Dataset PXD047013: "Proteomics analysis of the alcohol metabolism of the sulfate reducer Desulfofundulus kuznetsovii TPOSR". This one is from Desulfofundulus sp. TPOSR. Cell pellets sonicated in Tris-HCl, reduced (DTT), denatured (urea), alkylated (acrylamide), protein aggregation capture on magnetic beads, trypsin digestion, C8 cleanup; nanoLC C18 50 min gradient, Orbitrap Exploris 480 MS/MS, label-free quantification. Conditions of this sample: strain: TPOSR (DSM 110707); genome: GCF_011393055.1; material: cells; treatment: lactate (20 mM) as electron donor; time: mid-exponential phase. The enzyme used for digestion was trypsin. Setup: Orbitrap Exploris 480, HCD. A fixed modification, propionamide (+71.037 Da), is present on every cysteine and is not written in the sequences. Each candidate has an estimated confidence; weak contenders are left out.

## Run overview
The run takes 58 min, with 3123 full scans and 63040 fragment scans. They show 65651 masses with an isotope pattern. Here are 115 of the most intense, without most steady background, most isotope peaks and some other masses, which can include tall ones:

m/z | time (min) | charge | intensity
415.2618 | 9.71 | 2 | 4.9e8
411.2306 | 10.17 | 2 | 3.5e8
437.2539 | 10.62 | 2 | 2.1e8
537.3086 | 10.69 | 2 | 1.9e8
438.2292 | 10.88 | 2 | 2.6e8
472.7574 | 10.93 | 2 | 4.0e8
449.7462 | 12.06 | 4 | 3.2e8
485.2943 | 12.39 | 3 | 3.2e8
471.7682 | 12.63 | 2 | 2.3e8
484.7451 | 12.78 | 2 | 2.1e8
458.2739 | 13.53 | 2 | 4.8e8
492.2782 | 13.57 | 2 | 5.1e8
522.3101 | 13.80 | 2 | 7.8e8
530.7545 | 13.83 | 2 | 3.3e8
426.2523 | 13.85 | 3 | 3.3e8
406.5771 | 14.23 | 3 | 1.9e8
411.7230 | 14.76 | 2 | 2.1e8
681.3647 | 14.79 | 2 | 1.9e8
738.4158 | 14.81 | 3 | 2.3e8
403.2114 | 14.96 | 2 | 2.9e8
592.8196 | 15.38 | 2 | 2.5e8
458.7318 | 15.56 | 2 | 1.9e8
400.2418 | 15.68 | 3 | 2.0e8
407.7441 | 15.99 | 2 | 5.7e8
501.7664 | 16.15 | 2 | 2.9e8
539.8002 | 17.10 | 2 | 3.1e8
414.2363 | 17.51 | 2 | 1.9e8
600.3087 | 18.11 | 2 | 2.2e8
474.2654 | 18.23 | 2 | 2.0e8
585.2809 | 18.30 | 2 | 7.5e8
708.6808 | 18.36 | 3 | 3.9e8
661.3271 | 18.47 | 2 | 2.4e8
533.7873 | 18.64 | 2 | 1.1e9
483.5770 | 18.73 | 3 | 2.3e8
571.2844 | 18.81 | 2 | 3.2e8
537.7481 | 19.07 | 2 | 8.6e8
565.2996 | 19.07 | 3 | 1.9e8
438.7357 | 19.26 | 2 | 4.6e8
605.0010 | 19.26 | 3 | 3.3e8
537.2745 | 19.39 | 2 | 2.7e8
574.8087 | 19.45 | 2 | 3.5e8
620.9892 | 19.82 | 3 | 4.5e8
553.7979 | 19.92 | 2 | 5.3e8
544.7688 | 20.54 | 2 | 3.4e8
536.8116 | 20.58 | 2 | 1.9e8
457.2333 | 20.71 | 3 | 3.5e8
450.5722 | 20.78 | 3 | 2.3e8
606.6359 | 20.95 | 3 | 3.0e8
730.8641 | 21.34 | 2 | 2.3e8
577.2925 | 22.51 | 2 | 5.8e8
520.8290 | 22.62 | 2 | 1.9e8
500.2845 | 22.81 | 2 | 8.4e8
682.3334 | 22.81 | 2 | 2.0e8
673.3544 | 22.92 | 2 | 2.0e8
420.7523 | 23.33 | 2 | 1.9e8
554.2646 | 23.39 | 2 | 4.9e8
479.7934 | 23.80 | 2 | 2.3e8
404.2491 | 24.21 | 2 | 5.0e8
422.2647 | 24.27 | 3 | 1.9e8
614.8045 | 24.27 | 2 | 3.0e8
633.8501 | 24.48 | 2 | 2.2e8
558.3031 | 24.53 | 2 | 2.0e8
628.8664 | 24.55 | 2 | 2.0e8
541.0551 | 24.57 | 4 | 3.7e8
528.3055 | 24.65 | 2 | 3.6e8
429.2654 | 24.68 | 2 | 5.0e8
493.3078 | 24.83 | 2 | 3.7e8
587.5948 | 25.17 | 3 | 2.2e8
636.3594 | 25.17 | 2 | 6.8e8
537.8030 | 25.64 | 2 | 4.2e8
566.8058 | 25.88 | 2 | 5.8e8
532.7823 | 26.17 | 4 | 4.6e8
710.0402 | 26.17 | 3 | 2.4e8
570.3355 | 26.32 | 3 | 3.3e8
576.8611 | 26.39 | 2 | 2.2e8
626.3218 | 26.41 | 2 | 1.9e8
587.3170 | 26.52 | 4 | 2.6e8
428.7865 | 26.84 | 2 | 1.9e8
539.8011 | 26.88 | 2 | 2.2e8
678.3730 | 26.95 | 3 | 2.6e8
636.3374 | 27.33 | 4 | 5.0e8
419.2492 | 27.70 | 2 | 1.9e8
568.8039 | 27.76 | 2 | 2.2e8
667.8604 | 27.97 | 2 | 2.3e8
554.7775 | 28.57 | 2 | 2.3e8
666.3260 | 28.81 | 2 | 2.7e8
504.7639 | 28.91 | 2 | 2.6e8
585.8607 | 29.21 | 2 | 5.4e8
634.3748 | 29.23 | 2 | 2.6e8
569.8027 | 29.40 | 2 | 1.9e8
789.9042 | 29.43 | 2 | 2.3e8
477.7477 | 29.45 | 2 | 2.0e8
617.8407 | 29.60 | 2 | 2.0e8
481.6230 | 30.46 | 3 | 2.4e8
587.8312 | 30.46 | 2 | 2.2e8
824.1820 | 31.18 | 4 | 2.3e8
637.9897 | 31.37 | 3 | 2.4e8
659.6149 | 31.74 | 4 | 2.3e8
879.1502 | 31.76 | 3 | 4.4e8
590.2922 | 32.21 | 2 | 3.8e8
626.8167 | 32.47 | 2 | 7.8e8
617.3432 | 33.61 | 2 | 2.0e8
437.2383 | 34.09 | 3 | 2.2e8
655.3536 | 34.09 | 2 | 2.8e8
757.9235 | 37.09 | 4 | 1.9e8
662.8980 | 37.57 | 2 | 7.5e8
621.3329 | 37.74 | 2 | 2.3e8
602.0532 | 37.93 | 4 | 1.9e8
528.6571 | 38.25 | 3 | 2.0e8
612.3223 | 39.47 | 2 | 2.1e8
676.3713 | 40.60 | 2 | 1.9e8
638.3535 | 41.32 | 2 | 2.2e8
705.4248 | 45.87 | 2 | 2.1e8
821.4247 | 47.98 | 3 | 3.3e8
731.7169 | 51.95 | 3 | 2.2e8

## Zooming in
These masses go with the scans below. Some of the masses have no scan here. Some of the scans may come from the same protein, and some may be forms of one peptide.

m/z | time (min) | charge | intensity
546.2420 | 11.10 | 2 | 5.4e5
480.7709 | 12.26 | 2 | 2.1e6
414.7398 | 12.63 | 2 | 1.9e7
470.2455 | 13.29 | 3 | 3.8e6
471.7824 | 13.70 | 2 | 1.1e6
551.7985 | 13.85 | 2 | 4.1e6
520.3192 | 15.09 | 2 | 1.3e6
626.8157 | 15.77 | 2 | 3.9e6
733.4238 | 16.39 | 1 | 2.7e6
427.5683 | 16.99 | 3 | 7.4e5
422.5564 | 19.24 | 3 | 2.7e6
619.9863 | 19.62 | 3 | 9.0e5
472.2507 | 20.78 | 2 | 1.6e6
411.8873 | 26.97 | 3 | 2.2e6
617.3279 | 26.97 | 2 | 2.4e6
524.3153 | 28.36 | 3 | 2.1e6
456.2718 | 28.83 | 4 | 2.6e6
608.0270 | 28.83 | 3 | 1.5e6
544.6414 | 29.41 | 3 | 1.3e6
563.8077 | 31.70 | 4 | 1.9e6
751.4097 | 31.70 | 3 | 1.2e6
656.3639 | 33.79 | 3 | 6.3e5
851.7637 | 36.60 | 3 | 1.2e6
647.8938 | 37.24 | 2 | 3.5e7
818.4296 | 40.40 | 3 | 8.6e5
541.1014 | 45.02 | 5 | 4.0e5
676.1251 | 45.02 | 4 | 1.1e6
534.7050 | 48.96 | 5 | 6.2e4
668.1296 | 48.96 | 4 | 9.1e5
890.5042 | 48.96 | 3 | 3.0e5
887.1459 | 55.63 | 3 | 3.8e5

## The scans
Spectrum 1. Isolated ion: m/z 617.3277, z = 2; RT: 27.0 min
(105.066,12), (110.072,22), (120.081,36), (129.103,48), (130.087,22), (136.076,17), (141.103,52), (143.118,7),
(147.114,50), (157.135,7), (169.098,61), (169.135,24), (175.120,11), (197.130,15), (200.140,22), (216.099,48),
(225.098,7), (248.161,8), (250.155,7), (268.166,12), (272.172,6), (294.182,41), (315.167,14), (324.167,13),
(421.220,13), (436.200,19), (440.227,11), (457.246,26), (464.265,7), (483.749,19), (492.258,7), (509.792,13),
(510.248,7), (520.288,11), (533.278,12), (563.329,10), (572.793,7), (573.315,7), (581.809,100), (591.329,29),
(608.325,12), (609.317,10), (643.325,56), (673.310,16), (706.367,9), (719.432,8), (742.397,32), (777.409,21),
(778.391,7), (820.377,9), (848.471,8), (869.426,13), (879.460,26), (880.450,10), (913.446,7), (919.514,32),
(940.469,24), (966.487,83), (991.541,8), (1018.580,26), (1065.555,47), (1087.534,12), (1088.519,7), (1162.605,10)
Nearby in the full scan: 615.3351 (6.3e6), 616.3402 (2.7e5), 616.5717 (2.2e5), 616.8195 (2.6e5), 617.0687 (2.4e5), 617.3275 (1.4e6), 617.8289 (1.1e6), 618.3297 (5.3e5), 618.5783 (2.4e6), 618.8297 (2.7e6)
What each peak is:
  147.114 y1
  294.182 y2
  457.246 y3
  643.325 y4
  742.397 y5
  879.460 y6
  440.227 y6++
  966.487 y7
  483.749 y7++
  1065.555 y8
  533.278 y8++
  1162.605 y9
  581.809 y9++
  169.098 b2
  268.166 b3
  492.258 b5
  591.329 b6
  777.409 b7
  940.469 b8
  1087.534 b9
  129.103 y1-H2O
  130.087 y1-NH3
  250.155 b3-H2O
  573.315 b6-H2O
  141.103 a2
  464.265 a5
  563.329 a6
  608.325 precursor-H2O++
  169.135 int PV-CO
  197.130 int PV
  225.098 int SH
  324.167 int VSH
  421.220 int PVSH
  510.248 int SHVW
  520.288 int PVSHV
  706.367 int PVSHVW
  110.072 imm. H
  120.081 imm. F
  136.076 imm. Y
Candidates, best first:
  APVSHVWYFK: 99%
Source protein: DNA-directed RNA polymerase subunit beta' (rpoC, A0A1M6LZ86, Desulfofundulus thermosubterraneus)

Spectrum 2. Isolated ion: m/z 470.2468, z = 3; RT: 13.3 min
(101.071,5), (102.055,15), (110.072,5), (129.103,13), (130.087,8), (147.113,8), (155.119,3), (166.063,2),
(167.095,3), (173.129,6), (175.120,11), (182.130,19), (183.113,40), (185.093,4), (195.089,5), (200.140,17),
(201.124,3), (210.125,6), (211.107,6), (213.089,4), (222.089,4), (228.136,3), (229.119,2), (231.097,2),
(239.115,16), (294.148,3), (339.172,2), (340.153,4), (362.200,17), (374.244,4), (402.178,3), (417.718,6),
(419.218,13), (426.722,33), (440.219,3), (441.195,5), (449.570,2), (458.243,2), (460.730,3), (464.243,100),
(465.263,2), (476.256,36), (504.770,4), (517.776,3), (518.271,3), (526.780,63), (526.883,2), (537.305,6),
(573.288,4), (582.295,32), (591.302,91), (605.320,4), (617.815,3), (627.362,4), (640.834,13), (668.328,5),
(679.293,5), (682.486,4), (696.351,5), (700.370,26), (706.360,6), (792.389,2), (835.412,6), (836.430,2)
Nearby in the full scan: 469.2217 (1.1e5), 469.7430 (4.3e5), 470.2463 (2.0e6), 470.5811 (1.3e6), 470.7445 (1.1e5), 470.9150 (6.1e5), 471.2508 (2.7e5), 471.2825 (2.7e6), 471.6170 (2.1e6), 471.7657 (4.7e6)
What each peak is:
  175.120 y1
  362.200 y5++
  426.722 y6++
  476.256 y7++
  526.780 y8++
  591.302 y9++
  640.834 y10++
  228.136 b2
  617.815 b10++
  605.320 y4-NH3
  706.360 y5-NH3
  835.412 y6-NH3
  417.718 y6-H2O++
  517.776 y8-H2O++
  518.271 y8-NH3++
  582.295 y9-H2O++
  210.125 b2-H2O
  211.107 b2-NH3
  339.172 b3-H2O
  340.153 b3-NH3
  440.219 b4-H2O
  441.195 b4-NH3
  668.328 b6-H2O
  101.071 a1
  200.140 a2
  464.243 precursor-H2O+++
  173.129 int TV-CO
  183.113 int TV-H2O
  201.124 int TV
  213.089 int ET-H2O
  229.119 int VE
  231.097 int ET
  102.055 imm. E
Candidates, best first:
  QVETVETQYRR: 99%
Source protein: DNA-directed RNA polymerase subunit beta' (rpoC, A0A1M6LZ86, Desulfofundulus thermosubterraneus)

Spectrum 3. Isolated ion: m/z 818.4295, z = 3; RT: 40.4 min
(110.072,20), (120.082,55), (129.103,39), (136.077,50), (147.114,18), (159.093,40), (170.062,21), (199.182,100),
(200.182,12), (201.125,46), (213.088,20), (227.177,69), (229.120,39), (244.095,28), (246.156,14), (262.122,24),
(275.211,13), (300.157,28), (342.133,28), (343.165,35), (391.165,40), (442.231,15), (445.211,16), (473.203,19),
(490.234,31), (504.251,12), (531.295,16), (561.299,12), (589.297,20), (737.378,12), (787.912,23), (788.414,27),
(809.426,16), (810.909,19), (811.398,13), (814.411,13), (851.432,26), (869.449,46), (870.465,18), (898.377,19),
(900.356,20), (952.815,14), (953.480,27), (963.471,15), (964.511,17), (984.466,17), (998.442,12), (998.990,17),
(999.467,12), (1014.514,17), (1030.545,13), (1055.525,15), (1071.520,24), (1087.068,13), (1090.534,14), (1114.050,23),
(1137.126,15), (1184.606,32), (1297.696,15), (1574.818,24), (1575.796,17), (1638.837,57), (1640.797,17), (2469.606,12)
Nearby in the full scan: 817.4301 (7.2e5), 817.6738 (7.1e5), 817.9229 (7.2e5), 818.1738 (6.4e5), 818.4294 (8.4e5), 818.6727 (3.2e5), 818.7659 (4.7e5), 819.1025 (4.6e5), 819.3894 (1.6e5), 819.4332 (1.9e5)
What each peak is:
  147.114 y1
  275.211 y2
  737.378 y6
  851.432 y7
  964.511 y8
  1184.606 y10
  1297.696 y11
  1638.837 y14
  869.449 y15++
  1114.050 y19++
  227.177 b2
  129.103 y1-H2O
  1574.818 y14-CH4SO
  810.909 y14-H2O++
  811.398 y14-NH3++
  199.182 a2
  300.157 int ELG
  342.133 int PDE
  343.165 int NEV
  391.165 int FNE
  442.231 int NEVV
  490.234 int FNEV
  504.251 int IFNE
  120.082 imm. F
  136.077 imm. Y
Candidates, best first:
  IIFNEVVPDELGYLNTVM[+15.9949]DKK: 99%
Source protein: DNA-directed RNA polymerase subunit beta' (rpoC, A0A1M6LZ86, Desulfofundulus thermosubterraneus)

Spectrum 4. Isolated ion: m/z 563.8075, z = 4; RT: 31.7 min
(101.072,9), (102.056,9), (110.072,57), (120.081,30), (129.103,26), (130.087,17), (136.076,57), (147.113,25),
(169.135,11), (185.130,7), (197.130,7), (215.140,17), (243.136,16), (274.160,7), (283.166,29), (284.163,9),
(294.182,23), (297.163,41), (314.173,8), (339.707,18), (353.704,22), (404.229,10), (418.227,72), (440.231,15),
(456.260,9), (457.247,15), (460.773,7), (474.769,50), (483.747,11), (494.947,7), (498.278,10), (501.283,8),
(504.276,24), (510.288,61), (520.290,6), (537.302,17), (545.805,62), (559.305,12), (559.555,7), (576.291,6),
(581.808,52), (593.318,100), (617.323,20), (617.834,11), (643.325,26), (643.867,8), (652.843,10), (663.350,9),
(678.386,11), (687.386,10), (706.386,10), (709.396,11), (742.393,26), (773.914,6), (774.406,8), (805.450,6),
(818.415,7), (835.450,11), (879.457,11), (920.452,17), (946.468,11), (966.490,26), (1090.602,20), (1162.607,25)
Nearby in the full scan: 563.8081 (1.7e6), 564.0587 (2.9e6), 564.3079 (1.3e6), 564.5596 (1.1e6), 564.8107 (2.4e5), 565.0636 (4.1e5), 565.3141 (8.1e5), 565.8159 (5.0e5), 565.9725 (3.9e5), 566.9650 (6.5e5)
Against scan 1, the neutral mass is about 1018.56 Da heavier. Shared peaks include that scan's y4, y5, y6, y6++, y7, y7++, y9 and y9++.
What each peak is:
  147.113 y1
  294.182 y2
  457.247 y3
  643.325 y4
  742.393 y5
  879.457 y6
  440.231 y6++
  966.490 y7
  483.747 y7++
  1162.607 y9
  581.808 y9++
  617.323 y10++
  652.843 y11++
  709.396 y12++
  773.914 y13++
  456.260 b4
  593.318 b5
  297.163 b5++
  353.704 b6++
  835.450 b7
  418.227 b7++
  474.769 b8++
  510.288 b9++
  1090.602 b10
  545.805 b10++
  643.867 b12++
  687.386 b13++
  504.276 b14+++
  805.450 b15++
  537.302 b15+++
  129.103 y1-H2O
  130.087 y1-NH3
  576.291 b5-NH3
  818.415 b7-NH3
  501.283 b9-H2O++
  678.386 b13-H2O++
  102.056 a1
  559.305 precursor-H2O++++
  559.555 precursor-NH3++++
  169.135 int PV-CO
  185.130 int LA
  197.130 int PV
  215.140 int IE-CO
  243.136 int IE
  284.163 int PVS
  314.173 int ELA
  520.290 int PVSHV
  110.072 imm. H
  120.081 imm. F
  136.076 imm. Y
Candidates, best first:
  ERLGHIELAAPVSHVWYFK: 98%
Source protein: DNA-directed RNA polymerase subunit beta' (rpoC, A0A1M6LZ86, Desulfofundulus thermosubterraneus)

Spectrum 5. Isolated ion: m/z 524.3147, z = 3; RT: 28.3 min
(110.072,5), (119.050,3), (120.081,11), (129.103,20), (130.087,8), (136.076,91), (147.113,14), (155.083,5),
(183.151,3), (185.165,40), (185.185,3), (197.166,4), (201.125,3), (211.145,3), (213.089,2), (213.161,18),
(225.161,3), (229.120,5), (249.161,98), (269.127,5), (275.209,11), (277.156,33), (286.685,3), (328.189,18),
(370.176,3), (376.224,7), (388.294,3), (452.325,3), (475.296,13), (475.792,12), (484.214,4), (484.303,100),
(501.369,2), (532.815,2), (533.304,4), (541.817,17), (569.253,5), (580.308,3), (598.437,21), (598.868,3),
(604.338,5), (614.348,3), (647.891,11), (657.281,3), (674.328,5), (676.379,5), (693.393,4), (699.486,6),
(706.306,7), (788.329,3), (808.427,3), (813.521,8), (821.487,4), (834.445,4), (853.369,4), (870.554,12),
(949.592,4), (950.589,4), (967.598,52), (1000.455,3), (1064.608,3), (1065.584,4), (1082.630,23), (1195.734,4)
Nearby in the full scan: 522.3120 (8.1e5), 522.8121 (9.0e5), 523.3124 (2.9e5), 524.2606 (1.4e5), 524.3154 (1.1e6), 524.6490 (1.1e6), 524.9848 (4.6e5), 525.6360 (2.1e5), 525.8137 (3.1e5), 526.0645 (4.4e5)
What each peak is:
  147.113 y1
  275.209 y2
  388.294 y3
  501.369 y4
  598.437 y5
  699.486 y6
  813.521 y7
  870.554 y8
  967.598 y9
  484.303 y9++
  1082.630 y10
  541.817 y10++
  1195.734 y11
  647.891 y12++
  277.156 b2
  376.224 b3
  604.338 b5
  129.103 y1-H2O
  130.087 y1-NH3
  949.592 y9-H2O
  950.589 y9-NH3
  475.296 y9-H2O++
  475.792 y9-NH3++
  1064.608 y10-H2O
  1065.584 y10-NH3
  532.815 y10-H2O++
  533.304 y10-NH3++
  249.161 a2
  155.083 int PG
  183.151 int PL-CO
  185.165 int IV-CO
  201.125 int ID-CO
  211.145 int PL
  213.089 int DP
  213.161 int IV
  229.120 int ID
  269.127 int PGN
  328.189 int VID
  370.176 int PGNT
  452.325 int PLIK
  580.308 int PGNTPL
  136.076 imm. Y
Candidates, best first:
  YIVIDPGNTPLIKK: 99%
Source protein: DNA-directed RNA polymerase subunit beta' (rpoC, A0A1M6LZ86, Desulfofundulus thermosubterraneus)

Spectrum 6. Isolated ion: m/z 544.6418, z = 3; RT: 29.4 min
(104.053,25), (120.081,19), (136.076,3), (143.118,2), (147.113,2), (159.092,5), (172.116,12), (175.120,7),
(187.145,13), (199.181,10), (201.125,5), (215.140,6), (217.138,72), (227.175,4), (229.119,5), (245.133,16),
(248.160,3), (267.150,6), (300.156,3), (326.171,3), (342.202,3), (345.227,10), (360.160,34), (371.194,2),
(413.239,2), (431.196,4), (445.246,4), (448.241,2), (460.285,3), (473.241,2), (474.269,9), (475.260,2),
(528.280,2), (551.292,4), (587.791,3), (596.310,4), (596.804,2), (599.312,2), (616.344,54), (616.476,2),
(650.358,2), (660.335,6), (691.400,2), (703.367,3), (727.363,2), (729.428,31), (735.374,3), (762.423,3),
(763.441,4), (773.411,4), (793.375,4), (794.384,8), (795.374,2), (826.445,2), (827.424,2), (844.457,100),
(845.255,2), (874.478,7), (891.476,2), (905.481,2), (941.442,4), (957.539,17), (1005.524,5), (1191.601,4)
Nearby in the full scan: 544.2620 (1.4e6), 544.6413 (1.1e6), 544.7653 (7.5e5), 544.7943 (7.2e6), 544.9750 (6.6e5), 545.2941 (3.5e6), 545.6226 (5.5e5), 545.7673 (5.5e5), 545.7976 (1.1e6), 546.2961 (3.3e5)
What each peak is:
  147.113 y1
  248.160 y2
  691.400 y6
  762.423 y7
  891.476 y8
  1005.524 y9
  1191.601 y10
  596.310 y10++
  703.367 y12++
  227.175 b2
  587.791 y10-NH3++
  199.181 a2
  159.092 imm. W
Candidates, best first:
  IITIWNEATDKVTK: 90%
Source protein: DNA-directed RNA polymerase subunit beta' (rpoC, A0A1M6LZ86, Desulfofundulus thermosubterraneus)
Probably co-isolated: MLDLAAEGIR [z=2] - y1 175.120, b2 245.133, y3 345.227, b3 360.160, b4 473.241, y4 474.269, y6 616.344, y7 729.428, y8 844.457, y9 957.539

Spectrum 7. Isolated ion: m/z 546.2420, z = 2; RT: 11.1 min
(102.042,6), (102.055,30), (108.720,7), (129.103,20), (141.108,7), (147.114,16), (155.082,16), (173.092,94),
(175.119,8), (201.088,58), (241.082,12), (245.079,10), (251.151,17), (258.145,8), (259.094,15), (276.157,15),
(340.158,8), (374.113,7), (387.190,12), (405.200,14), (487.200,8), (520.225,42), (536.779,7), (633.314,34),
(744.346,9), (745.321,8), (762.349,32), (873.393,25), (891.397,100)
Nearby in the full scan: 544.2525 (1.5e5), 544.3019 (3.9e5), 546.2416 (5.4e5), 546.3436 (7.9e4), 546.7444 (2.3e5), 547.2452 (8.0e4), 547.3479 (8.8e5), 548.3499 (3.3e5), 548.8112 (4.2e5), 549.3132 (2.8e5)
What each peak is:
  147.114 y1
  276.157 y2
  405.200 y3
  520.225 y4
  633.314 y5
  762.349 y6
  891.397 y7
  201.088 b2
  129.103 y1-H2O
  258.145 y2-H2O
  387.190 y3-H2O
  744.346 y6-H2O
  745.321 y6-NH3
  873.393 y7-H2O
  173.092 a2
  241.082 int EE-H2O
  245.079 int DE
  259.094 int EE
  102.055 imm. E
Candidates, best first:
  AEEEIDEEK: 99%
Source protein: DNA-directed RNA polymerase subunit beta' (rpoC, A0A1M6LZ86, Desulfofundulus thermosubterraneus)

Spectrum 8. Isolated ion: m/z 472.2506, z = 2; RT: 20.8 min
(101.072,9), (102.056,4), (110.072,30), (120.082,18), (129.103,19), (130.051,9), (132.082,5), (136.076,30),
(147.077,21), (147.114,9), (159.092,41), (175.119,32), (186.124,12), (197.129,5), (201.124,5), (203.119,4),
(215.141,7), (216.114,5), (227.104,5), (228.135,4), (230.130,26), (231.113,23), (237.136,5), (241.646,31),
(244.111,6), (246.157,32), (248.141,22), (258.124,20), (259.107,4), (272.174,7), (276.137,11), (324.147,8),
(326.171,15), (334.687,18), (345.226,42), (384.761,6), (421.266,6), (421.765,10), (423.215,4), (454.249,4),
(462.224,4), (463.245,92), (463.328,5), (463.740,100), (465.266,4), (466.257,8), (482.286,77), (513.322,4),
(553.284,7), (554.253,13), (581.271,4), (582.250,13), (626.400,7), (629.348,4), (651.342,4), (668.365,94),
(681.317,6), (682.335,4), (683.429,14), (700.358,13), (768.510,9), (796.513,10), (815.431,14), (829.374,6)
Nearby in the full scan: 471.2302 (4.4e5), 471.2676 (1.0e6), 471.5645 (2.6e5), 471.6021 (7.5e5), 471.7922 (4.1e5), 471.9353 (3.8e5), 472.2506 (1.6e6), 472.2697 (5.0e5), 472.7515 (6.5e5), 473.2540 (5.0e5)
What each peak is:
  175.119 y1
  246.157 y2
  345.226 y3
  482.286 y4
  241.646 y4++
  668.365 y5
  334.687 y5++
  815.431 y6
  276.137 b2
  651.342 y5-NH3
  326.171 y5-NH3++
  258.124 b2-H2O
  259.107 b2-NH3
  581.271 b4-H2O
  582.250 b4-NH3
  681.317 b5-NH3
  101.072 a1
  248.141 a2
  463.245 precursor-H2O++
  463.740 precursor-NH3++
  237.136 int HV
  324.147 int WH
  423.215 int WHV
  110.072 imm. H
  120.082 imm. F
  159.092 imm. W
Candidates, best first:
  QFWHVAR: 99%
Source protein: Glucosyl-3-phosphoglycerate synthase (SAMN02745219_02226, A0A1M6I773, Desulfofundulus thermosubterraneus)

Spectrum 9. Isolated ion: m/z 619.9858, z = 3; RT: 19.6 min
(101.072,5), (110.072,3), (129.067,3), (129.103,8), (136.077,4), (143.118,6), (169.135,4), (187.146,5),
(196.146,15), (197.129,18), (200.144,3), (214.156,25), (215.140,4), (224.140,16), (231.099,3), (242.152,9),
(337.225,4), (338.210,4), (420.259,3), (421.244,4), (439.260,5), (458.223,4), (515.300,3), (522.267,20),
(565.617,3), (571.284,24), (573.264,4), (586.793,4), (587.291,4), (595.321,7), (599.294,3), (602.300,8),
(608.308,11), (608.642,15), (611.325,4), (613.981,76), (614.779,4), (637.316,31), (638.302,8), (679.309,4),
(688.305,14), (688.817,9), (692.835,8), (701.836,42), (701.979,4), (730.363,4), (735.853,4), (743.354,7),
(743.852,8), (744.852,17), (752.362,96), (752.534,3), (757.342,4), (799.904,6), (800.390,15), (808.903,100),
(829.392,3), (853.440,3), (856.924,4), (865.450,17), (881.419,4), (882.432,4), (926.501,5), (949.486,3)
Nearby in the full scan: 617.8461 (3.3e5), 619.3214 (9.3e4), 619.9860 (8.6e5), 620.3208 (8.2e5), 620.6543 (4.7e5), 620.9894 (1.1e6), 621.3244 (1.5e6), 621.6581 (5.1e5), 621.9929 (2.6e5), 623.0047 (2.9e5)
What each peak is:
  595.321 y4
  522.267 y7++
  586.793 y8++
  637.316 y9++
  701.836 y10++
  752.362 y11++
  808.903 y12++
  865.450 y13++
  242.152 b2
  129.103 y1-H2O
  692.835 y10-H2O++
  743.354 y11-H2O++
  743.852 y11-NH3++
  799.904 y12-H2O++
  800.390 y12-NH3++
  856.924 y13-NH3++
  224.140 b2-H2O
  337.225 b3-H2O
  338.210 b3-NH3
  439.260 b4-NH3
  101.072 a1
  214.156 a2
  613.981 precursor-H2O+++
  187.146 int LT-CO
  197.129 int LT-H2O
  215.140 int LT
  231.099 int TE
  136.077 imm. Y
  587.291 y8++ 13C
Candidates, best first:
  QLLTETEYREYREK: 99%
Source protein: DNA-directed RNA polymerase subunit beta' (rpoC, A0A1M6LZ86, Desulfofundulus thermosubterraneus)

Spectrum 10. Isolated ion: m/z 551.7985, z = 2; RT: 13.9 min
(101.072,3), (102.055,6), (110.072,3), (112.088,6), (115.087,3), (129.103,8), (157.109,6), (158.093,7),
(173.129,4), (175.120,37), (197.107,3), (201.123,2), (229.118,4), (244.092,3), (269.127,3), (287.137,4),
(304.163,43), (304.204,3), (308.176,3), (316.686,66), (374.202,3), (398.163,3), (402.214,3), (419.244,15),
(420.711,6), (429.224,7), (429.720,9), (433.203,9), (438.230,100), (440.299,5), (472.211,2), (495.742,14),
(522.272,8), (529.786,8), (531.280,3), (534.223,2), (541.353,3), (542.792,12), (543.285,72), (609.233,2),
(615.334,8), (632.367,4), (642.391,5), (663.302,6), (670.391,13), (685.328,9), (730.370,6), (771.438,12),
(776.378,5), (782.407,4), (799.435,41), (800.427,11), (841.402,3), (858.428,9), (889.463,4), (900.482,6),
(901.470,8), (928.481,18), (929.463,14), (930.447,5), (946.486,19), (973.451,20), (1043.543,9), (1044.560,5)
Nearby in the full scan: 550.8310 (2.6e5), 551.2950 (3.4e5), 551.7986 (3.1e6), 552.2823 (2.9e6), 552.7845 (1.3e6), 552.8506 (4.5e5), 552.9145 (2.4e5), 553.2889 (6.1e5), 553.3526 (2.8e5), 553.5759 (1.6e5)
What each peak is:
  175.120 y1
  304.163 y2
  433.203 y3
  663.302 y5
  776.378 y6
  889.463 y7
  946.486 y8
  440.299 b4
  541.353 b5
  670.391 b6
  799.435 b7
  928.481 b8
  157.109 y1-H2O
  158.093 y1-NH3
  287.137 y2-NH3
  929.463 y8-NH3
  197.107 b2-NH3
  782.407 b7-NH3
  642.391 a6
  771.438 a7
  900.482 a8
  542.792 precursor-H2O++
  543.285 precursor-NH3++
  102.055 imm. E
  112.088 imm. R-NH3
Candidates, best first:
  RGLITEEER: 99%
Source protein: DNA-directed RNA polymerase subunit beta' (rpoC, A0A1M6LZ86, Desulfofundulus thermosubterraneus)

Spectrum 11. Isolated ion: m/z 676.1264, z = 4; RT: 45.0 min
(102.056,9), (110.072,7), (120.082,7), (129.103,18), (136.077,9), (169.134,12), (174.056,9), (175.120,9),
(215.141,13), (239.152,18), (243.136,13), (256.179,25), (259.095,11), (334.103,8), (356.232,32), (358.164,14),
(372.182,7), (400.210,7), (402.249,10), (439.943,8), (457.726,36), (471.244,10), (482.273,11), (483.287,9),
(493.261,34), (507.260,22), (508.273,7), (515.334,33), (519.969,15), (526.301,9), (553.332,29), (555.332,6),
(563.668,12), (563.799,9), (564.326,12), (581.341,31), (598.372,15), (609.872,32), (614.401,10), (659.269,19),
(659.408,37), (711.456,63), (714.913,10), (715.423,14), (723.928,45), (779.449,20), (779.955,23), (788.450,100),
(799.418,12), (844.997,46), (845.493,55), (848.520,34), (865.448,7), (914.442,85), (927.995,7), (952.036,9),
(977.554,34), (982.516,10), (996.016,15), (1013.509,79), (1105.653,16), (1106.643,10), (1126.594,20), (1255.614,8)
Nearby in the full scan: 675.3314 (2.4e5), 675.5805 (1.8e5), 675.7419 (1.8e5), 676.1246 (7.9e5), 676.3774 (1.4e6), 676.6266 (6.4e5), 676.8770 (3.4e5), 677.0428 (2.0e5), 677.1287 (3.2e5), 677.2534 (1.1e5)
What each peak is:
  175.120 y1
  402.249 y3
  515.334 y4
  614.401 y5
  711.456 y6
  356.232 y6++
  848.520 y7
  977.554 y8
  1105.653 y9
  553.332 y9++
  609.872 y10++
  659.408 y11++
  439.943 y11+++
  723.928 y12++
  788.450 y13++
  844.997 y14++
  563.668 y14+++
  952.036 y16++
  256.179 b2
  482.273 b4
  581.341 b5
  799.418 b6
  400.210 b6++
  914.442 b7
  457.726 b7++
  1013.509 b8
  507.260 b8++
  1126.594 b9
  563.799 b9++
  996.016 b16++
  715.423 y12-NH3++
  779.449 y13-H2O++
  239.152 b2-NH3
  120.082 b2-NH3++
  215.141 int LE-CO
  243.136 int LE
  259.095 int EE
  334.103 int W[+31.9898]D
  358.164 int EEV
  471.244 int VLEE
  659.269 int PEVW[+31.9898]D
  102.056 imm. E
  110.072 imm. H
  779.955 y13-H2O++ 13C
  845.493 y14++ 13C
Candidates, best first:
  VRPEVW[+31.9898]DVLEEVIKEHPVLLNR: 90%
Source protein: DNA-directed RNA polymerase subunit beta' (rpoC, A0A1M6LZ86, Desulfofundulus thermosubterraneus)

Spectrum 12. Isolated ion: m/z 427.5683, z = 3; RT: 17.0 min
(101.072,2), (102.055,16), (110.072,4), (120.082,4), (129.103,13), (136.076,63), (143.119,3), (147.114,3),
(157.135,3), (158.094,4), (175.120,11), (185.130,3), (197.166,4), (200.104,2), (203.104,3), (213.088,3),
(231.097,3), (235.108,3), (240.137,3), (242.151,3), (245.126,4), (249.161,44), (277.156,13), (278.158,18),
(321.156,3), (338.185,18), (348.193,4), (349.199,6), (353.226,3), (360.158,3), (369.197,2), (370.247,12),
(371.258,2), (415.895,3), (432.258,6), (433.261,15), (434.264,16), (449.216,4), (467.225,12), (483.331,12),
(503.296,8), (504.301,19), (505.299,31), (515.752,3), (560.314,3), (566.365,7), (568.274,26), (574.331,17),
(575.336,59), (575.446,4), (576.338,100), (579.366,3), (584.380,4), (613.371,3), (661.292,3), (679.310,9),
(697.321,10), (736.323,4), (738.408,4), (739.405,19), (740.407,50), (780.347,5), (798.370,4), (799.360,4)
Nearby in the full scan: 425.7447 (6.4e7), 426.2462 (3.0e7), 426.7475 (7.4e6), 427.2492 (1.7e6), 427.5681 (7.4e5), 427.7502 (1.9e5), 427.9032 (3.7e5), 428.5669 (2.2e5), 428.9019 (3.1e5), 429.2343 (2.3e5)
What each peak is:
  175.120 y1
  338.185 y2
  467.225 y3
  568.274 y4
  697.321 y5
  798.370 y6
  370.247 b3
  483.331 b4
  584.380 b5
  158.094 y1-NH3
  321.156 y2-NH3
  449.216 y3-H2O
  679.310 y5-H2O
  780.347 y6-H2O
  240.137 b2-NH3
  566.365 b5-H2O
  101.072 imm. Q
  102.055 imm. E
  136.076 imm. Y
Candidates, best first:
  KQLLTETEYR: 99%
Source protein: DNA-directed RNA polymerase subunit beta' (rpoC, A0A1M6LZ86, Desulfofundulus thermosubterraneus)

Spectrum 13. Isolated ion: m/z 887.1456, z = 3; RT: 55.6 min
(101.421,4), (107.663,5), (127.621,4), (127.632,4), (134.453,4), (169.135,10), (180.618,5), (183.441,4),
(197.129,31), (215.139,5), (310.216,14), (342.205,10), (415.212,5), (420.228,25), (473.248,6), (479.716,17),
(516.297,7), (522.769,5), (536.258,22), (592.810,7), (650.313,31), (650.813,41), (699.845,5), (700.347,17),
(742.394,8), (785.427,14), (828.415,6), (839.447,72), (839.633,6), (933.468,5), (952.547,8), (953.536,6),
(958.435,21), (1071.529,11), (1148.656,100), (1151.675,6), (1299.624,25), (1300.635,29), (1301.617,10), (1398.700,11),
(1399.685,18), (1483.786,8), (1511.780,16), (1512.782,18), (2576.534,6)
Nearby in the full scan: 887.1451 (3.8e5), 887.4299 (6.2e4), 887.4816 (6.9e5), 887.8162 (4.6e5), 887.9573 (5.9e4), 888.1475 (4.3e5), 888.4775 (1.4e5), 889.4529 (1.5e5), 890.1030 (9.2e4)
What each peak is:
  516.297 y4
  742.394 y6
  839.447 y7
  420.228 y7++
  952.547 y8
  1148.656 y10
  415.212 b4
  958.435 b8
  479.716 b8++
  536.258 b9++
  592.810 b10++
  1299.624 b11
  650.313 b11++
  1398.700 b12
  699.845 b12++
  1511.780 b13
  1483.786 a13
  169.135 int PV-CO
  197.129 int PV
  310.216 int VIP
  342.205 int ILD
  473.248 int MILD
  650.813 b11++ 13C
  1300.635 b11 13C
  1512.782 b13 13C
Candidates, best first:
  SGNRPEWMILDVIPVIPPELRPM: 90%
Source protein: DNA-directed RNA polymerase subunit beta' (rpoC, A0A1M6LZ86, Desulfofundulus thermosubterraneus)

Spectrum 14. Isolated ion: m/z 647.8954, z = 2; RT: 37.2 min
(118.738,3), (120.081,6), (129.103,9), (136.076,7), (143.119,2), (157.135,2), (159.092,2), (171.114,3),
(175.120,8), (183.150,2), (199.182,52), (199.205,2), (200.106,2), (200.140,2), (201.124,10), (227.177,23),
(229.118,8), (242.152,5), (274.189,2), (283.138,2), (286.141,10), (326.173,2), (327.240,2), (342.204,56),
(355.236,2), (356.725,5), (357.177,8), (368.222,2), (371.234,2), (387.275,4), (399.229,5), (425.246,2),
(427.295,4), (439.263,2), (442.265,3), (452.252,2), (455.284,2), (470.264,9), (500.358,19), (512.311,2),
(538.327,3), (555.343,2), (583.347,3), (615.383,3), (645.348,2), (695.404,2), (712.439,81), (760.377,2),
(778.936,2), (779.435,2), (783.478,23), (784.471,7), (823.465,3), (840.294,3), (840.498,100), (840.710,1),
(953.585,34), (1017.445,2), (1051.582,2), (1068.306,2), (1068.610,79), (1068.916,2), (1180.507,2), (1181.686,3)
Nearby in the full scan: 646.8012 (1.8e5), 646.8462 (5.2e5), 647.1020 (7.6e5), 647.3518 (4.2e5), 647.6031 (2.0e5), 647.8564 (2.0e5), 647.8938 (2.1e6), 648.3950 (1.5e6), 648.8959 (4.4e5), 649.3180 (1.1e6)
What each peak is:
  175.120 y1
  274.189 y2
  387.275 y3
  500.358 y4
  615.383 y5
  712.439 y6
  356.725 y6++
  783.478 y7
  840.498 y8
  953.585 y9
  1068.610 y10
  1181.686 y11
  227.177 b2
  342.204 b3
  455.284 b4
  512.311 b5
  583.347 b6
  823.465 y8-NH3
  1051.582 y10-NH3
  199.182 a2
  427.295 a4
  143.119 int LG-CO
  171.114 int LG
  201.124 int LD-CO
  229.118 int LD
  242.152 int LGA
  286.141 int DLG
  326.173 int PDI
  357.177 int DLGA
  538.327 int PDIIV
Candidates, best first:
  LLDLGAPDIIVR: 99%
Source protein: DNA-directed RNA polymerase subunit beta' (rpoC, A0A1M6LZ86, Desulfofundulus thermosubterraneus)

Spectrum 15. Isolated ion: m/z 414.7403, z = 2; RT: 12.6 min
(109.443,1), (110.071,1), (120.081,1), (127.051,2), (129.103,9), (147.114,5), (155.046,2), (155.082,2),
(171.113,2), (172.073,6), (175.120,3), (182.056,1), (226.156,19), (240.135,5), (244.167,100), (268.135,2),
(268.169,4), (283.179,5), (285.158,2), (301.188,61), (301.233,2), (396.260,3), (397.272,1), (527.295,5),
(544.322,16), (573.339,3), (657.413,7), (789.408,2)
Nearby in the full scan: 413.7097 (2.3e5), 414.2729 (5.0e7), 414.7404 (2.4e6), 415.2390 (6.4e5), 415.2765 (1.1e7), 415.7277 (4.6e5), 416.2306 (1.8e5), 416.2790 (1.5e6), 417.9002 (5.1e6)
What each peak is:
  175.120 y1
  544.322 y4
  657.413 y5
  172.073 b2
  285.158 b3
  527.295 y4-NH3
  155.046 b2-NH3
  268.135 b3-NH3
Candidates, best first:
  GNIQQIR: 80%
  something else: 20%
Source protein: DNA-directed RNA polymerase subunit beta' (rpoC, A0A1M6LZ86, Desulfofundulus thermosubterraneus), if the peptide is right

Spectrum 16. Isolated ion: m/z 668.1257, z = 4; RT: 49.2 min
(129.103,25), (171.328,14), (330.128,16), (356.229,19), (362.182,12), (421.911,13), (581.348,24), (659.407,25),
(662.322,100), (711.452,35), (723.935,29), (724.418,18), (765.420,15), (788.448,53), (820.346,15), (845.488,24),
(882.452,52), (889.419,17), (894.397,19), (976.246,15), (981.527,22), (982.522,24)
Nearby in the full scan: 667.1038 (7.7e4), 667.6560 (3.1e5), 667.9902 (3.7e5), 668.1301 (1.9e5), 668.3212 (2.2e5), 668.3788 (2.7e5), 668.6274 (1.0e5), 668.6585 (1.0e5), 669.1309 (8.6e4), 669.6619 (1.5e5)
Compared with scan 11, this peptide measures about 32.00 Da lighter. Shared peaks include scan 11's b5, y6, y6++, y11++, y12++ and y13++. Shifted by that mass: that scan's b7 to 882.452, b8 to 981.527.
What each peak is:
  711.452 y6
  356.229 y6++
  659.407 y11++
  723.935 y12++
  788.448 y13++
  581.348 b5
  882.452 b7
  981.527 b8
  982.522 b8 13C
Candidates, best first:
  VRPEVWDVLEEVIKEHPVLLNR: 90%
Source protein: DNA-directed RNA polymerase subunit beta' (rpoC, A0A1M6LZ86, Desulfofundulus thermosubterraneus)

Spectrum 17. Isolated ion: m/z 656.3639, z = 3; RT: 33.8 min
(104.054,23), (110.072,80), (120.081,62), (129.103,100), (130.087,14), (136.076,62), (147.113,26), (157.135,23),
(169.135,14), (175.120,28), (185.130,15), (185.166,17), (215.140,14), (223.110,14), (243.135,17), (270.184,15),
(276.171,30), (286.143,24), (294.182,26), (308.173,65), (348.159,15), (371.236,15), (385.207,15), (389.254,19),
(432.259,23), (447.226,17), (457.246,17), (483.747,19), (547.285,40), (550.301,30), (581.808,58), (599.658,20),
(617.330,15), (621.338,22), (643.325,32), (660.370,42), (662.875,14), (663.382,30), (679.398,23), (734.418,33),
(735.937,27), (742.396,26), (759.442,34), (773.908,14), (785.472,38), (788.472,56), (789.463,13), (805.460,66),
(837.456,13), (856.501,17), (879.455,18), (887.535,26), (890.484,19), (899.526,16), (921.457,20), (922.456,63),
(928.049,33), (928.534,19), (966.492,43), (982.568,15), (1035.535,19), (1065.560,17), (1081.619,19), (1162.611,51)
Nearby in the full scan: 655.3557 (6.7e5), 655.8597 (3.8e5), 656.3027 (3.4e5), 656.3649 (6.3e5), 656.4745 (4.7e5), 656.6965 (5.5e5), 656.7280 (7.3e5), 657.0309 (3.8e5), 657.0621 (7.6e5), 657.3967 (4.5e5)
Compared with scan 4, this peptide measures about 285.13 Da lighter. Shared peaks include scan 4's y5, y6, y7, y7++, y9, y9++, y10++ and y13++. Moved by the same mass, divided by the ion's charge: that scan's b10 to 805.460 (b8 here), b15++ to 662.875 (b13++ here).
What each peak is:
  147.113 y1
  294.182 y2
  457.246 y3
  643.325 y4
  742.396 y5
  879.455 y6
  966.492 y7
  483.747 y7++
  1065.560 y8
  1162.611 y9
  581.808 y9++
  617.330 y10++
  773.908 y13++
  599.658 y15+++
  308.173 b3
  550.301 b5
  663.382 b6
  734.418 b7
  805.460 b8
  662.875 b13++
  129.103 y1-H2O
  130.087 y1-NH3
  276.171 y2-H2O
  157.135 int LA-CO
  185.130 int LA
  215.140 int IE-CO
  243.135 int IE
  385.207 int ELAA
  110.072 imm. H
  120.081 imm. F
  136.076 imm. Y
Candidates, best first:
  LGHIELAAPVSHVWYFK: 90%
Source protein: DNA-directed RNA polymerase subunit beta' (rpoC, A0A1M6LZ86, Desulfofundulus thermosubterraneus)

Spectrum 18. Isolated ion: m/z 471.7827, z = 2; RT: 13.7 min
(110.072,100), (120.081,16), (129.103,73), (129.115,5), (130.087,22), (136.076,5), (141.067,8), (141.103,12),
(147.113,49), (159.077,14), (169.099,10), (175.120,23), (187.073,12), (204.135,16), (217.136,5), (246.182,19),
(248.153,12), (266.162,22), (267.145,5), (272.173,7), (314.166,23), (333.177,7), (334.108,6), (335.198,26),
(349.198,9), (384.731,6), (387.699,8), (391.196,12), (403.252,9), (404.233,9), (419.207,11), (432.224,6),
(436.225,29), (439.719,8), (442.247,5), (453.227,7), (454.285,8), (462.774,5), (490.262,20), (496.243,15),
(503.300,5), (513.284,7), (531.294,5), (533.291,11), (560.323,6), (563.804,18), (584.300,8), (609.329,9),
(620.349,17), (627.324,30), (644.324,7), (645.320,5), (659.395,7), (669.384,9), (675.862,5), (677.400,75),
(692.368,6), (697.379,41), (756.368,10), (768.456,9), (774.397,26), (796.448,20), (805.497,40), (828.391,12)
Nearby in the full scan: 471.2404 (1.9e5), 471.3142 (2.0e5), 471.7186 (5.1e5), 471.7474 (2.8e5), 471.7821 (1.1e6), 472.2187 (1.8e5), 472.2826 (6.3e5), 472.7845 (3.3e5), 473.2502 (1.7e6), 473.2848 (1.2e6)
What each peak is:
  147.113 y1
  246.182 y2
  677.400 y7
  805.497 y8
  403.252 y8++
  266.162 b2
  584.300 b6
  697.379 b7
  349.198 b7++
  796.448 b8
  129.103 y1-H2O
  130.087 y1-NH3
  248.153 b2-H2O
  669.384 a7
  768.456 a8
  462.774 precursor-H2O++
  110.072 imm. H
  120.081 imm. F
Candidates, best first:
  HKGGFGLVK: 95%
Source protein: Glucosyl-3-phosphoglycerate synthase (SAMN02745219_02226, A0A1M6I773, Desulfofundulus thermosubterraneus)

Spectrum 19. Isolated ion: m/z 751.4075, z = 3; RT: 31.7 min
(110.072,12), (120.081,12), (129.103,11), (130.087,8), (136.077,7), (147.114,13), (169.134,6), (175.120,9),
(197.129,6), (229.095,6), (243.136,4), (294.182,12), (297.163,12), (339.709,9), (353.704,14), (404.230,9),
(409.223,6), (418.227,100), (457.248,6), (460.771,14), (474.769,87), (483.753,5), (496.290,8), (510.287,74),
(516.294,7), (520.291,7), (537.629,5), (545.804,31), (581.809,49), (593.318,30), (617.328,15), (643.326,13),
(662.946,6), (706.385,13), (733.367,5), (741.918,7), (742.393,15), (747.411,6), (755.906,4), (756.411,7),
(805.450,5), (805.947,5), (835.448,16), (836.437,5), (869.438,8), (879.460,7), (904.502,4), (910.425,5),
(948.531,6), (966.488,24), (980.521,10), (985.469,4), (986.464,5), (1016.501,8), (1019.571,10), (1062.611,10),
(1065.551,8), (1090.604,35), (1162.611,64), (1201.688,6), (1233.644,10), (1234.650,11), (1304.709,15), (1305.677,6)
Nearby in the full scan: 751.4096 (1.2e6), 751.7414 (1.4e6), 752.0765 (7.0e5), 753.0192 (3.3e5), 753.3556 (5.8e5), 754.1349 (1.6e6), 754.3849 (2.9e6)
The same neutral mass as scan 4, in a different charge state and at about the same time. The peaks in common include scan 4's y4, y5, y6, y7, y7++, y9, y9++ and y10++.
What each peak is:
  147.114 y1
  294.182 y2
  457.248 y3
  643.326 y4
  742.393 y5
  879.460 y6
  966.488 y7
  483.753 y7++
  1065.551 y8
  1162.611 y9
  581.809 y9++
  1233.644 y10
  617.328 y10++
  593.318 b5
  297.163 b5++
  353.704 b6++
  835.448 b7
  418.227 b7++
  948.531 b8
  474.769 b8++
  1019.571 b9
  510.287 b9++
  1090.604 b10
  545.804 b10++
  755.906 b14++
  805.450 b15++
  129.103 y1-H2O
  130.087 y1-NH3
  409.223 b7-H2O++
  747.411 b14-NH3++
  1062.611 a10
  169.134 int PV-CO
  197.129 int PV
  243.136 int IE
  520.291 int PVSHV
  110.072 imm. H
  120.081 imm. F
  136.077 imm. Y
  756.411 b14++ 13C
  805.947 b15++ 13C
  1234.650 y10 13C
Candidates, best first:
  ERLGHIELAAPVSHVWYFK: 99%
Source protein: DNA-directed RNA polymerase subunit beta' (rpoC, A0A1M6LZ86, Desulfofundulus thermosubterraneus)

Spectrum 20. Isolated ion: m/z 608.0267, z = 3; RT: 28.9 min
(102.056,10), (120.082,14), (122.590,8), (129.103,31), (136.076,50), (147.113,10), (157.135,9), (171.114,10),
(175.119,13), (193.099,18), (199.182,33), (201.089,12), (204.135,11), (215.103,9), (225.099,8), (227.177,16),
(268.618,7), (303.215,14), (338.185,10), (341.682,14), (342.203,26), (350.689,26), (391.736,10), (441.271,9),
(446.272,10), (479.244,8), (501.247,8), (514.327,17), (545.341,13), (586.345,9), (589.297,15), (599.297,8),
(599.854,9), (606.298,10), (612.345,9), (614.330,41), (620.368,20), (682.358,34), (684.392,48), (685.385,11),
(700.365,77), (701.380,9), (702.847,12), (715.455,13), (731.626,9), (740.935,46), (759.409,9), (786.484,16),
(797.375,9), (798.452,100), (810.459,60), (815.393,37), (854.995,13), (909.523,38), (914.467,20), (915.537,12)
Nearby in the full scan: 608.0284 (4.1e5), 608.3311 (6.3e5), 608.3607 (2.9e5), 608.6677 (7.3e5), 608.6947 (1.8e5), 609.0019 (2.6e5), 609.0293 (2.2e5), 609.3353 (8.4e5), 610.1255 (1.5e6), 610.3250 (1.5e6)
Compared with scan 14, the neutral mass is about 527.28 Da heavier. Shared peaks include scan 14's b2, b3 and y1. Shifted by that mass, divided by the ion's charge: scan 14's y6++ to 620.368 (y10++ here).
What each peak is:
  175.119 y1
  303.215 y2
  514.327 y8++
  620.368 y10++
  684.392 y12++
  740.935 y13++
  798.452 y14++
  854.995 y15++
  227.177 b2
  342.203 b3
  685.385 y5-NH3
  199.182 a2
  441.271 int DIIV
  102.056 imm. E
Candidates, best first:
  LLDLGAPDIIVRNEKR: 99%
Source protein: DNA-directed RNA polymerase subunit beta' (rpoC, A0A1M6LZ86, Desulfofundulus thermosubterraneus)

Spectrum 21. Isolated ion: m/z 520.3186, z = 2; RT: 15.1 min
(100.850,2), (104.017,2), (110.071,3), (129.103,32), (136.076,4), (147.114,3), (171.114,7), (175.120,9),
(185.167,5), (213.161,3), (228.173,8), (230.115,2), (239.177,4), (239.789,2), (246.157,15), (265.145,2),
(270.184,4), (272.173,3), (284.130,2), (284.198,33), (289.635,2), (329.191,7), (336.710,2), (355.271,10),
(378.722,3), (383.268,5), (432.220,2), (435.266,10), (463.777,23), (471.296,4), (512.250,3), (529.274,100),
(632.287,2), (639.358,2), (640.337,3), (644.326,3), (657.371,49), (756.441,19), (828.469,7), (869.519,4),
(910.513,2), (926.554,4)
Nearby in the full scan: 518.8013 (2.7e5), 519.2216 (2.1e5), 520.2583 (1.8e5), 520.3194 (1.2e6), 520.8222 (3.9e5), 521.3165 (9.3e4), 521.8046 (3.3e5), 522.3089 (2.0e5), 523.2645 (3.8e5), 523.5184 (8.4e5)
What each peak is:
  175.120 y1
  246.157 y2
  432.220 y4
  529.274 y5
  265.145 y5++
  657.371 y6
  329.191 y6++
  756.441 y7
  378.722 y7++
  869.519 y8
  435.266 y8++
  926.554 y9
  463.777 y9++
  171.114 b2
  284.198 b3
  383.268 b4
  512.250 y5-NH3
  639.358 y6-H2O
  640.337 y6-NH3
  355.271 a4
  185.167 int LV-CO
  213.161 int LV
  228.173 int VK
  270.184 int GLV
Candidates, best first:
  LGLVKPGEAR: 99%
Source protein: Cell division protein FtsL (SAMN02745219_01040, A0A1M6DX71, Desulfofundulus thermosubterraneus)

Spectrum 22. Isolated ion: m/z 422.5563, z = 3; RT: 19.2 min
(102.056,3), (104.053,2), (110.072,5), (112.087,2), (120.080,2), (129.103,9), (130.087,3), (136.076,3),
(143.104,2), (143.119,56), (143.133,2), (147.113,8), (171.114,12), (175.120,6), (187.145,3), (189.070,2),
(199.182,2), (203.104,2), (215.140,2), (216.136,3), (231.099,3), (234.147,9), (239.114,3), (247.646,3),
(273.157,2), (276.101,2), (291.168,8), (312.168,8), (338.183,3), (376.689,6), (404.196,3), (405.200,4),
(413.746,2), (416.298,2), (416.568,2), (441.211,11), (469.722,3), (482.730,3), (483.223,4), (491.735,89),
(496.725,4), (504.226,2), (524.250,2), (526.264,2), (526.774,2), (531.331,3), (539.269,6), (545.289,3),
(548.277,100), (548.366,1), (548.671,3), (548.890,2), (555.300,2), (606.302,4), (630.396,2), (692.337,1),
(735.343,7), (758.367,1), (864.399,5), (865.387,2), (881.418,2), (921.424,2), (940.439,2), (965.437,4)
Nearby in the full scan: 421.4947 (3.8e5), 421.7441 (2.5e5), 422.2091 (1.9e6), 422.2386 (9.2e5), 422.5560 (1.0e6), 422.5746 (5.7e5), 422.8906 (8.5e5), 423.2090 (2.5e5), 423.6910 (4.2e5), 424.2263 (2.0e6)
What each peak is:
  175.120 y1
  338.183 y2
  247.646 y3++
  312.168 y4++
  376.689 y5++
  881.418 y6
  441.211 y6++
  491.735 y7++
  548.277 y8++
  171.114 b2
  606.302 y4-NH3
  735.343 y5-NH3
  965.437 y7-NH3
  482.730 y7-H2O++
  483.223 y7-NH3++
  539.269 y8-H2O++
  143.119 a2
  187.145 int IT-CO
  203.104 int TE-CO
  215.140 int IT
  231.099 int TE
  102.056 imm. E
  112.087 imm. R-NH3
  136.076 imm. Y
Candidates, best first:
  GLITEEERYR: 99%
Source protein: DNA-directed RNA polymerase subunit beta' (rpoC, A0A1M6LZ86, Desulfofundulus thermosubterraneus)

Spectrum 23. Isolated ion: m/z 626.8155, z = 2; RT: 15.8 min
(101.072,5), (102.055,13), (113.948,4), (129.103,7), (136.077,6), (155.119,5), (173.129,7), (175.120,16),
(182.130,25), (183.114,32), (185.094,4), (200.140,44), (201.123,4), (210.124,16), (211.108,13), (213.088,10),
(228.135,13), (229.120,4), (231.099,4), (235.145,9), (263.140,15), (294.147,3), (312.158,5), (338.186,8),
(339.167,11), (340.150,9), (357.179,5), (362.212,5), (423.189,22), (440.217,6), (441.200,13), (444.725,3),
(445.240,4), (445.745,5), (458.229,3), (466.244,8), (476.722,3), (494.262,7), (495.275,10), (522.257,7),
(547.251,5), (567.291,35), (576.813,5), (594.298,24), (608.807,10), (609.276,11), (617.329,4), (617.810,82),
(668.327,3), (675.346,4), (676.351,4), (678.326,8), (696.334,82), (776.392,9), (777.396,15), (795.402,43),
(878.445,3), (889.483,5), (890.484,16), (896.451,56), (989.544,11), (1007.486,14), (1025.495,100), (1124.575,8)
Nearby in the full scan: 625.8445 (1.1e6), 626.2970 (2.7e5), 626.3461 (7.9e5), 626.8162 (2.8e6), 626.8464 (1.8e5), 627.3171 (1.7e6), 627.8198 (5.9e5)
What each peak is:
  175.120 y1
  338.186 y2
  466.244 y3
  567.291 y4
  696.334 y5
  795.402 y6
  896.451 y7
  1025.495 y8
  228.135 b2
  357.179 b3
  458.229 b4
  678.326 y5-H2O
  777.396 y6-H2O
  878.445 y7-H2O
  1007.486 y8-H2O
  210.124 b2-H2O
  211.108 b2-NH3
  339.167 b3-H2O
  340.150 b3-NH3
  440.217 b4-H2O
  441.200 b4-NH3
  668.327 b6-H2O
  101.072 a1
  200.140 a2
  617.810 precursor-H2O++
  173.129 int TV-CO
  183.114 int TV-H2O
  201.123 int TV
  213.088 int ET-H2O
  229.120 int VE
  231.099 int ET
  102.055 imm. E
  136.077 imm. Y
Candidates, best first:
  QVETVETQYR: 99%
Source protein: DNA-directed RNA polymerase subunit beta' (rpoC, A0A1M6LZ86, Desulfofundulus thermosubterraneus)

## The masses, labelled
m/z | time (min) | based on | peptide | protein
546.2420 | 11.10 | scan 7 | AEEEIDEEK | rpoC
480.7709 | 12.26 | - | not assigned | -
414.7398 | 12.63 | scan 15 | GNIQQIR (uncertain) | rpoC, if the peptide is right
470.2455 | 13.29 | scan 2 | QVETVETQYRR | rpoC
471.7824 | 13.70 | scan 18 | HKGGFGLVK | Glucosyl-3-phosphoglycerate synthase (A0A1M6I773)
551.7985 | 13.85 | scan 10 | RGLITEEER | rpoC
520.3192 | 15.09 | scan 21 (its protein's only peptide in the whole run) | LGLVKPGEAR | Cell division protein FtsL (A0A1M6DX71) (rests on one peptide)
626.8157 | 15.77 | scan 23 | QVETVETQYR | rpoC
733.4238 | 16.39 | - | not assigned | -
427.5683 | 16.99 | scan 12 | KQLLTETEYR | rpoC
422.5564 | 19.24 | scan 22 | GLITEEERYR | rpoC
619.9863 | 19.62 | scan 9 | QLLTETEYREYREK | rpoC
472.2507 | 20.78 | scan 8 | QFWHVAR | Glucosyl-3-phosphoglycerate synthase (A0A1M6I773)
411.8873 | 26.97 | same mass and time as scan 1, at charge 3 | APVSHVWYFK | rpoC
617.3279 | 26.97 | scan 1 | APVSHVWYFK | rpoC
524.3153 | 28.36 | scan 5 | YIVIDPGNTPLIKK | rpoC
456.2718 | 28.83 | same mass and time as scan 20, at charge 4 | LLDLGAPDIIVRNEKR | rpoC
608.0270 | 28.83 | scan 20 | LLDLGAPDIIVRNEKR | rpoC
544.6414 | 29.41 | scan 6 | IITIWNEATDKVTK | rpoC
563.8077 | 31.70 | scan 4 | ERLGHIELAAPVSHVWYFK | rpoC
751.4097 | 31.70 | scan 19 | ERLGHIELAAPVSHVWYFK | rpoC
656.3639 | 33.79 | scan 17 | LGHIELAAPVSHVWYFK | rpoC
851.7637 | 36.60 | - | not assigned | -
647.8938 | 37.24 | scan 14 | LLDLGAPDIIVR | rpoC
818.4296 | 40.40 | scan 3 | IIFNEVVPDELGYLNTVM[+15.9949]DKK | rpoC
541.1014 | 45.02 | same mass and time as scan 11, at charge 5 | VRPEVW[+31.9898]DVLEEVIKEHPVLLNR | rpoC
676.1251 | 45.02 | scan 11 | VRPEVW[+31.9898]DVLEEVIKEHPVLLNR | rpoC
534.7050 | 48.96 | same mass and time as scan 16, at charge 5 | VRPEVWDVLEEVIKEHPVLLNR | rpoC
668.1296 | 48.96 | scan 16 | VRPEVWDVLEEVIKEHPVLLNR | rpoC
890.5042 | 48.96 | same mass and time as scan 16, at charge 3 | VRPEVWDVLEEVIKEHPVLLNR | rpoC
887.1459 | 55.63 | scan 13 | SGNRPEWMILDVIPVIPPELRPM | rpoC

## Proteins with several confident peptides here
- Scans 1, 2, 3, 4, 5, 6, 7, 9, 10, 11, 12, 13, 14, 16, 17, 19, 20, 22 and 23: 17 peptides of DNA-directed RNA polymerase subunit beta' (rpoC, A0A1M6LZ86, Desulfofundulus thermosubterraneus). These scans cover residues 90-108, 134-161, 219-241, 271-286, 393-414, 554-574, 635-655, 657-670 and 820-828 of its 1169 residues. Scan 15 may belong here too.
- Scans 8 and 18: 2 peptides of Glucosyl-3-phosphoglycerate synthase (SAMN02745219_02226, A0A1M6I773, Desulfofundulus thermosubterraneus). These scans cover residues 121-129 and 211-217 of its 226 residues.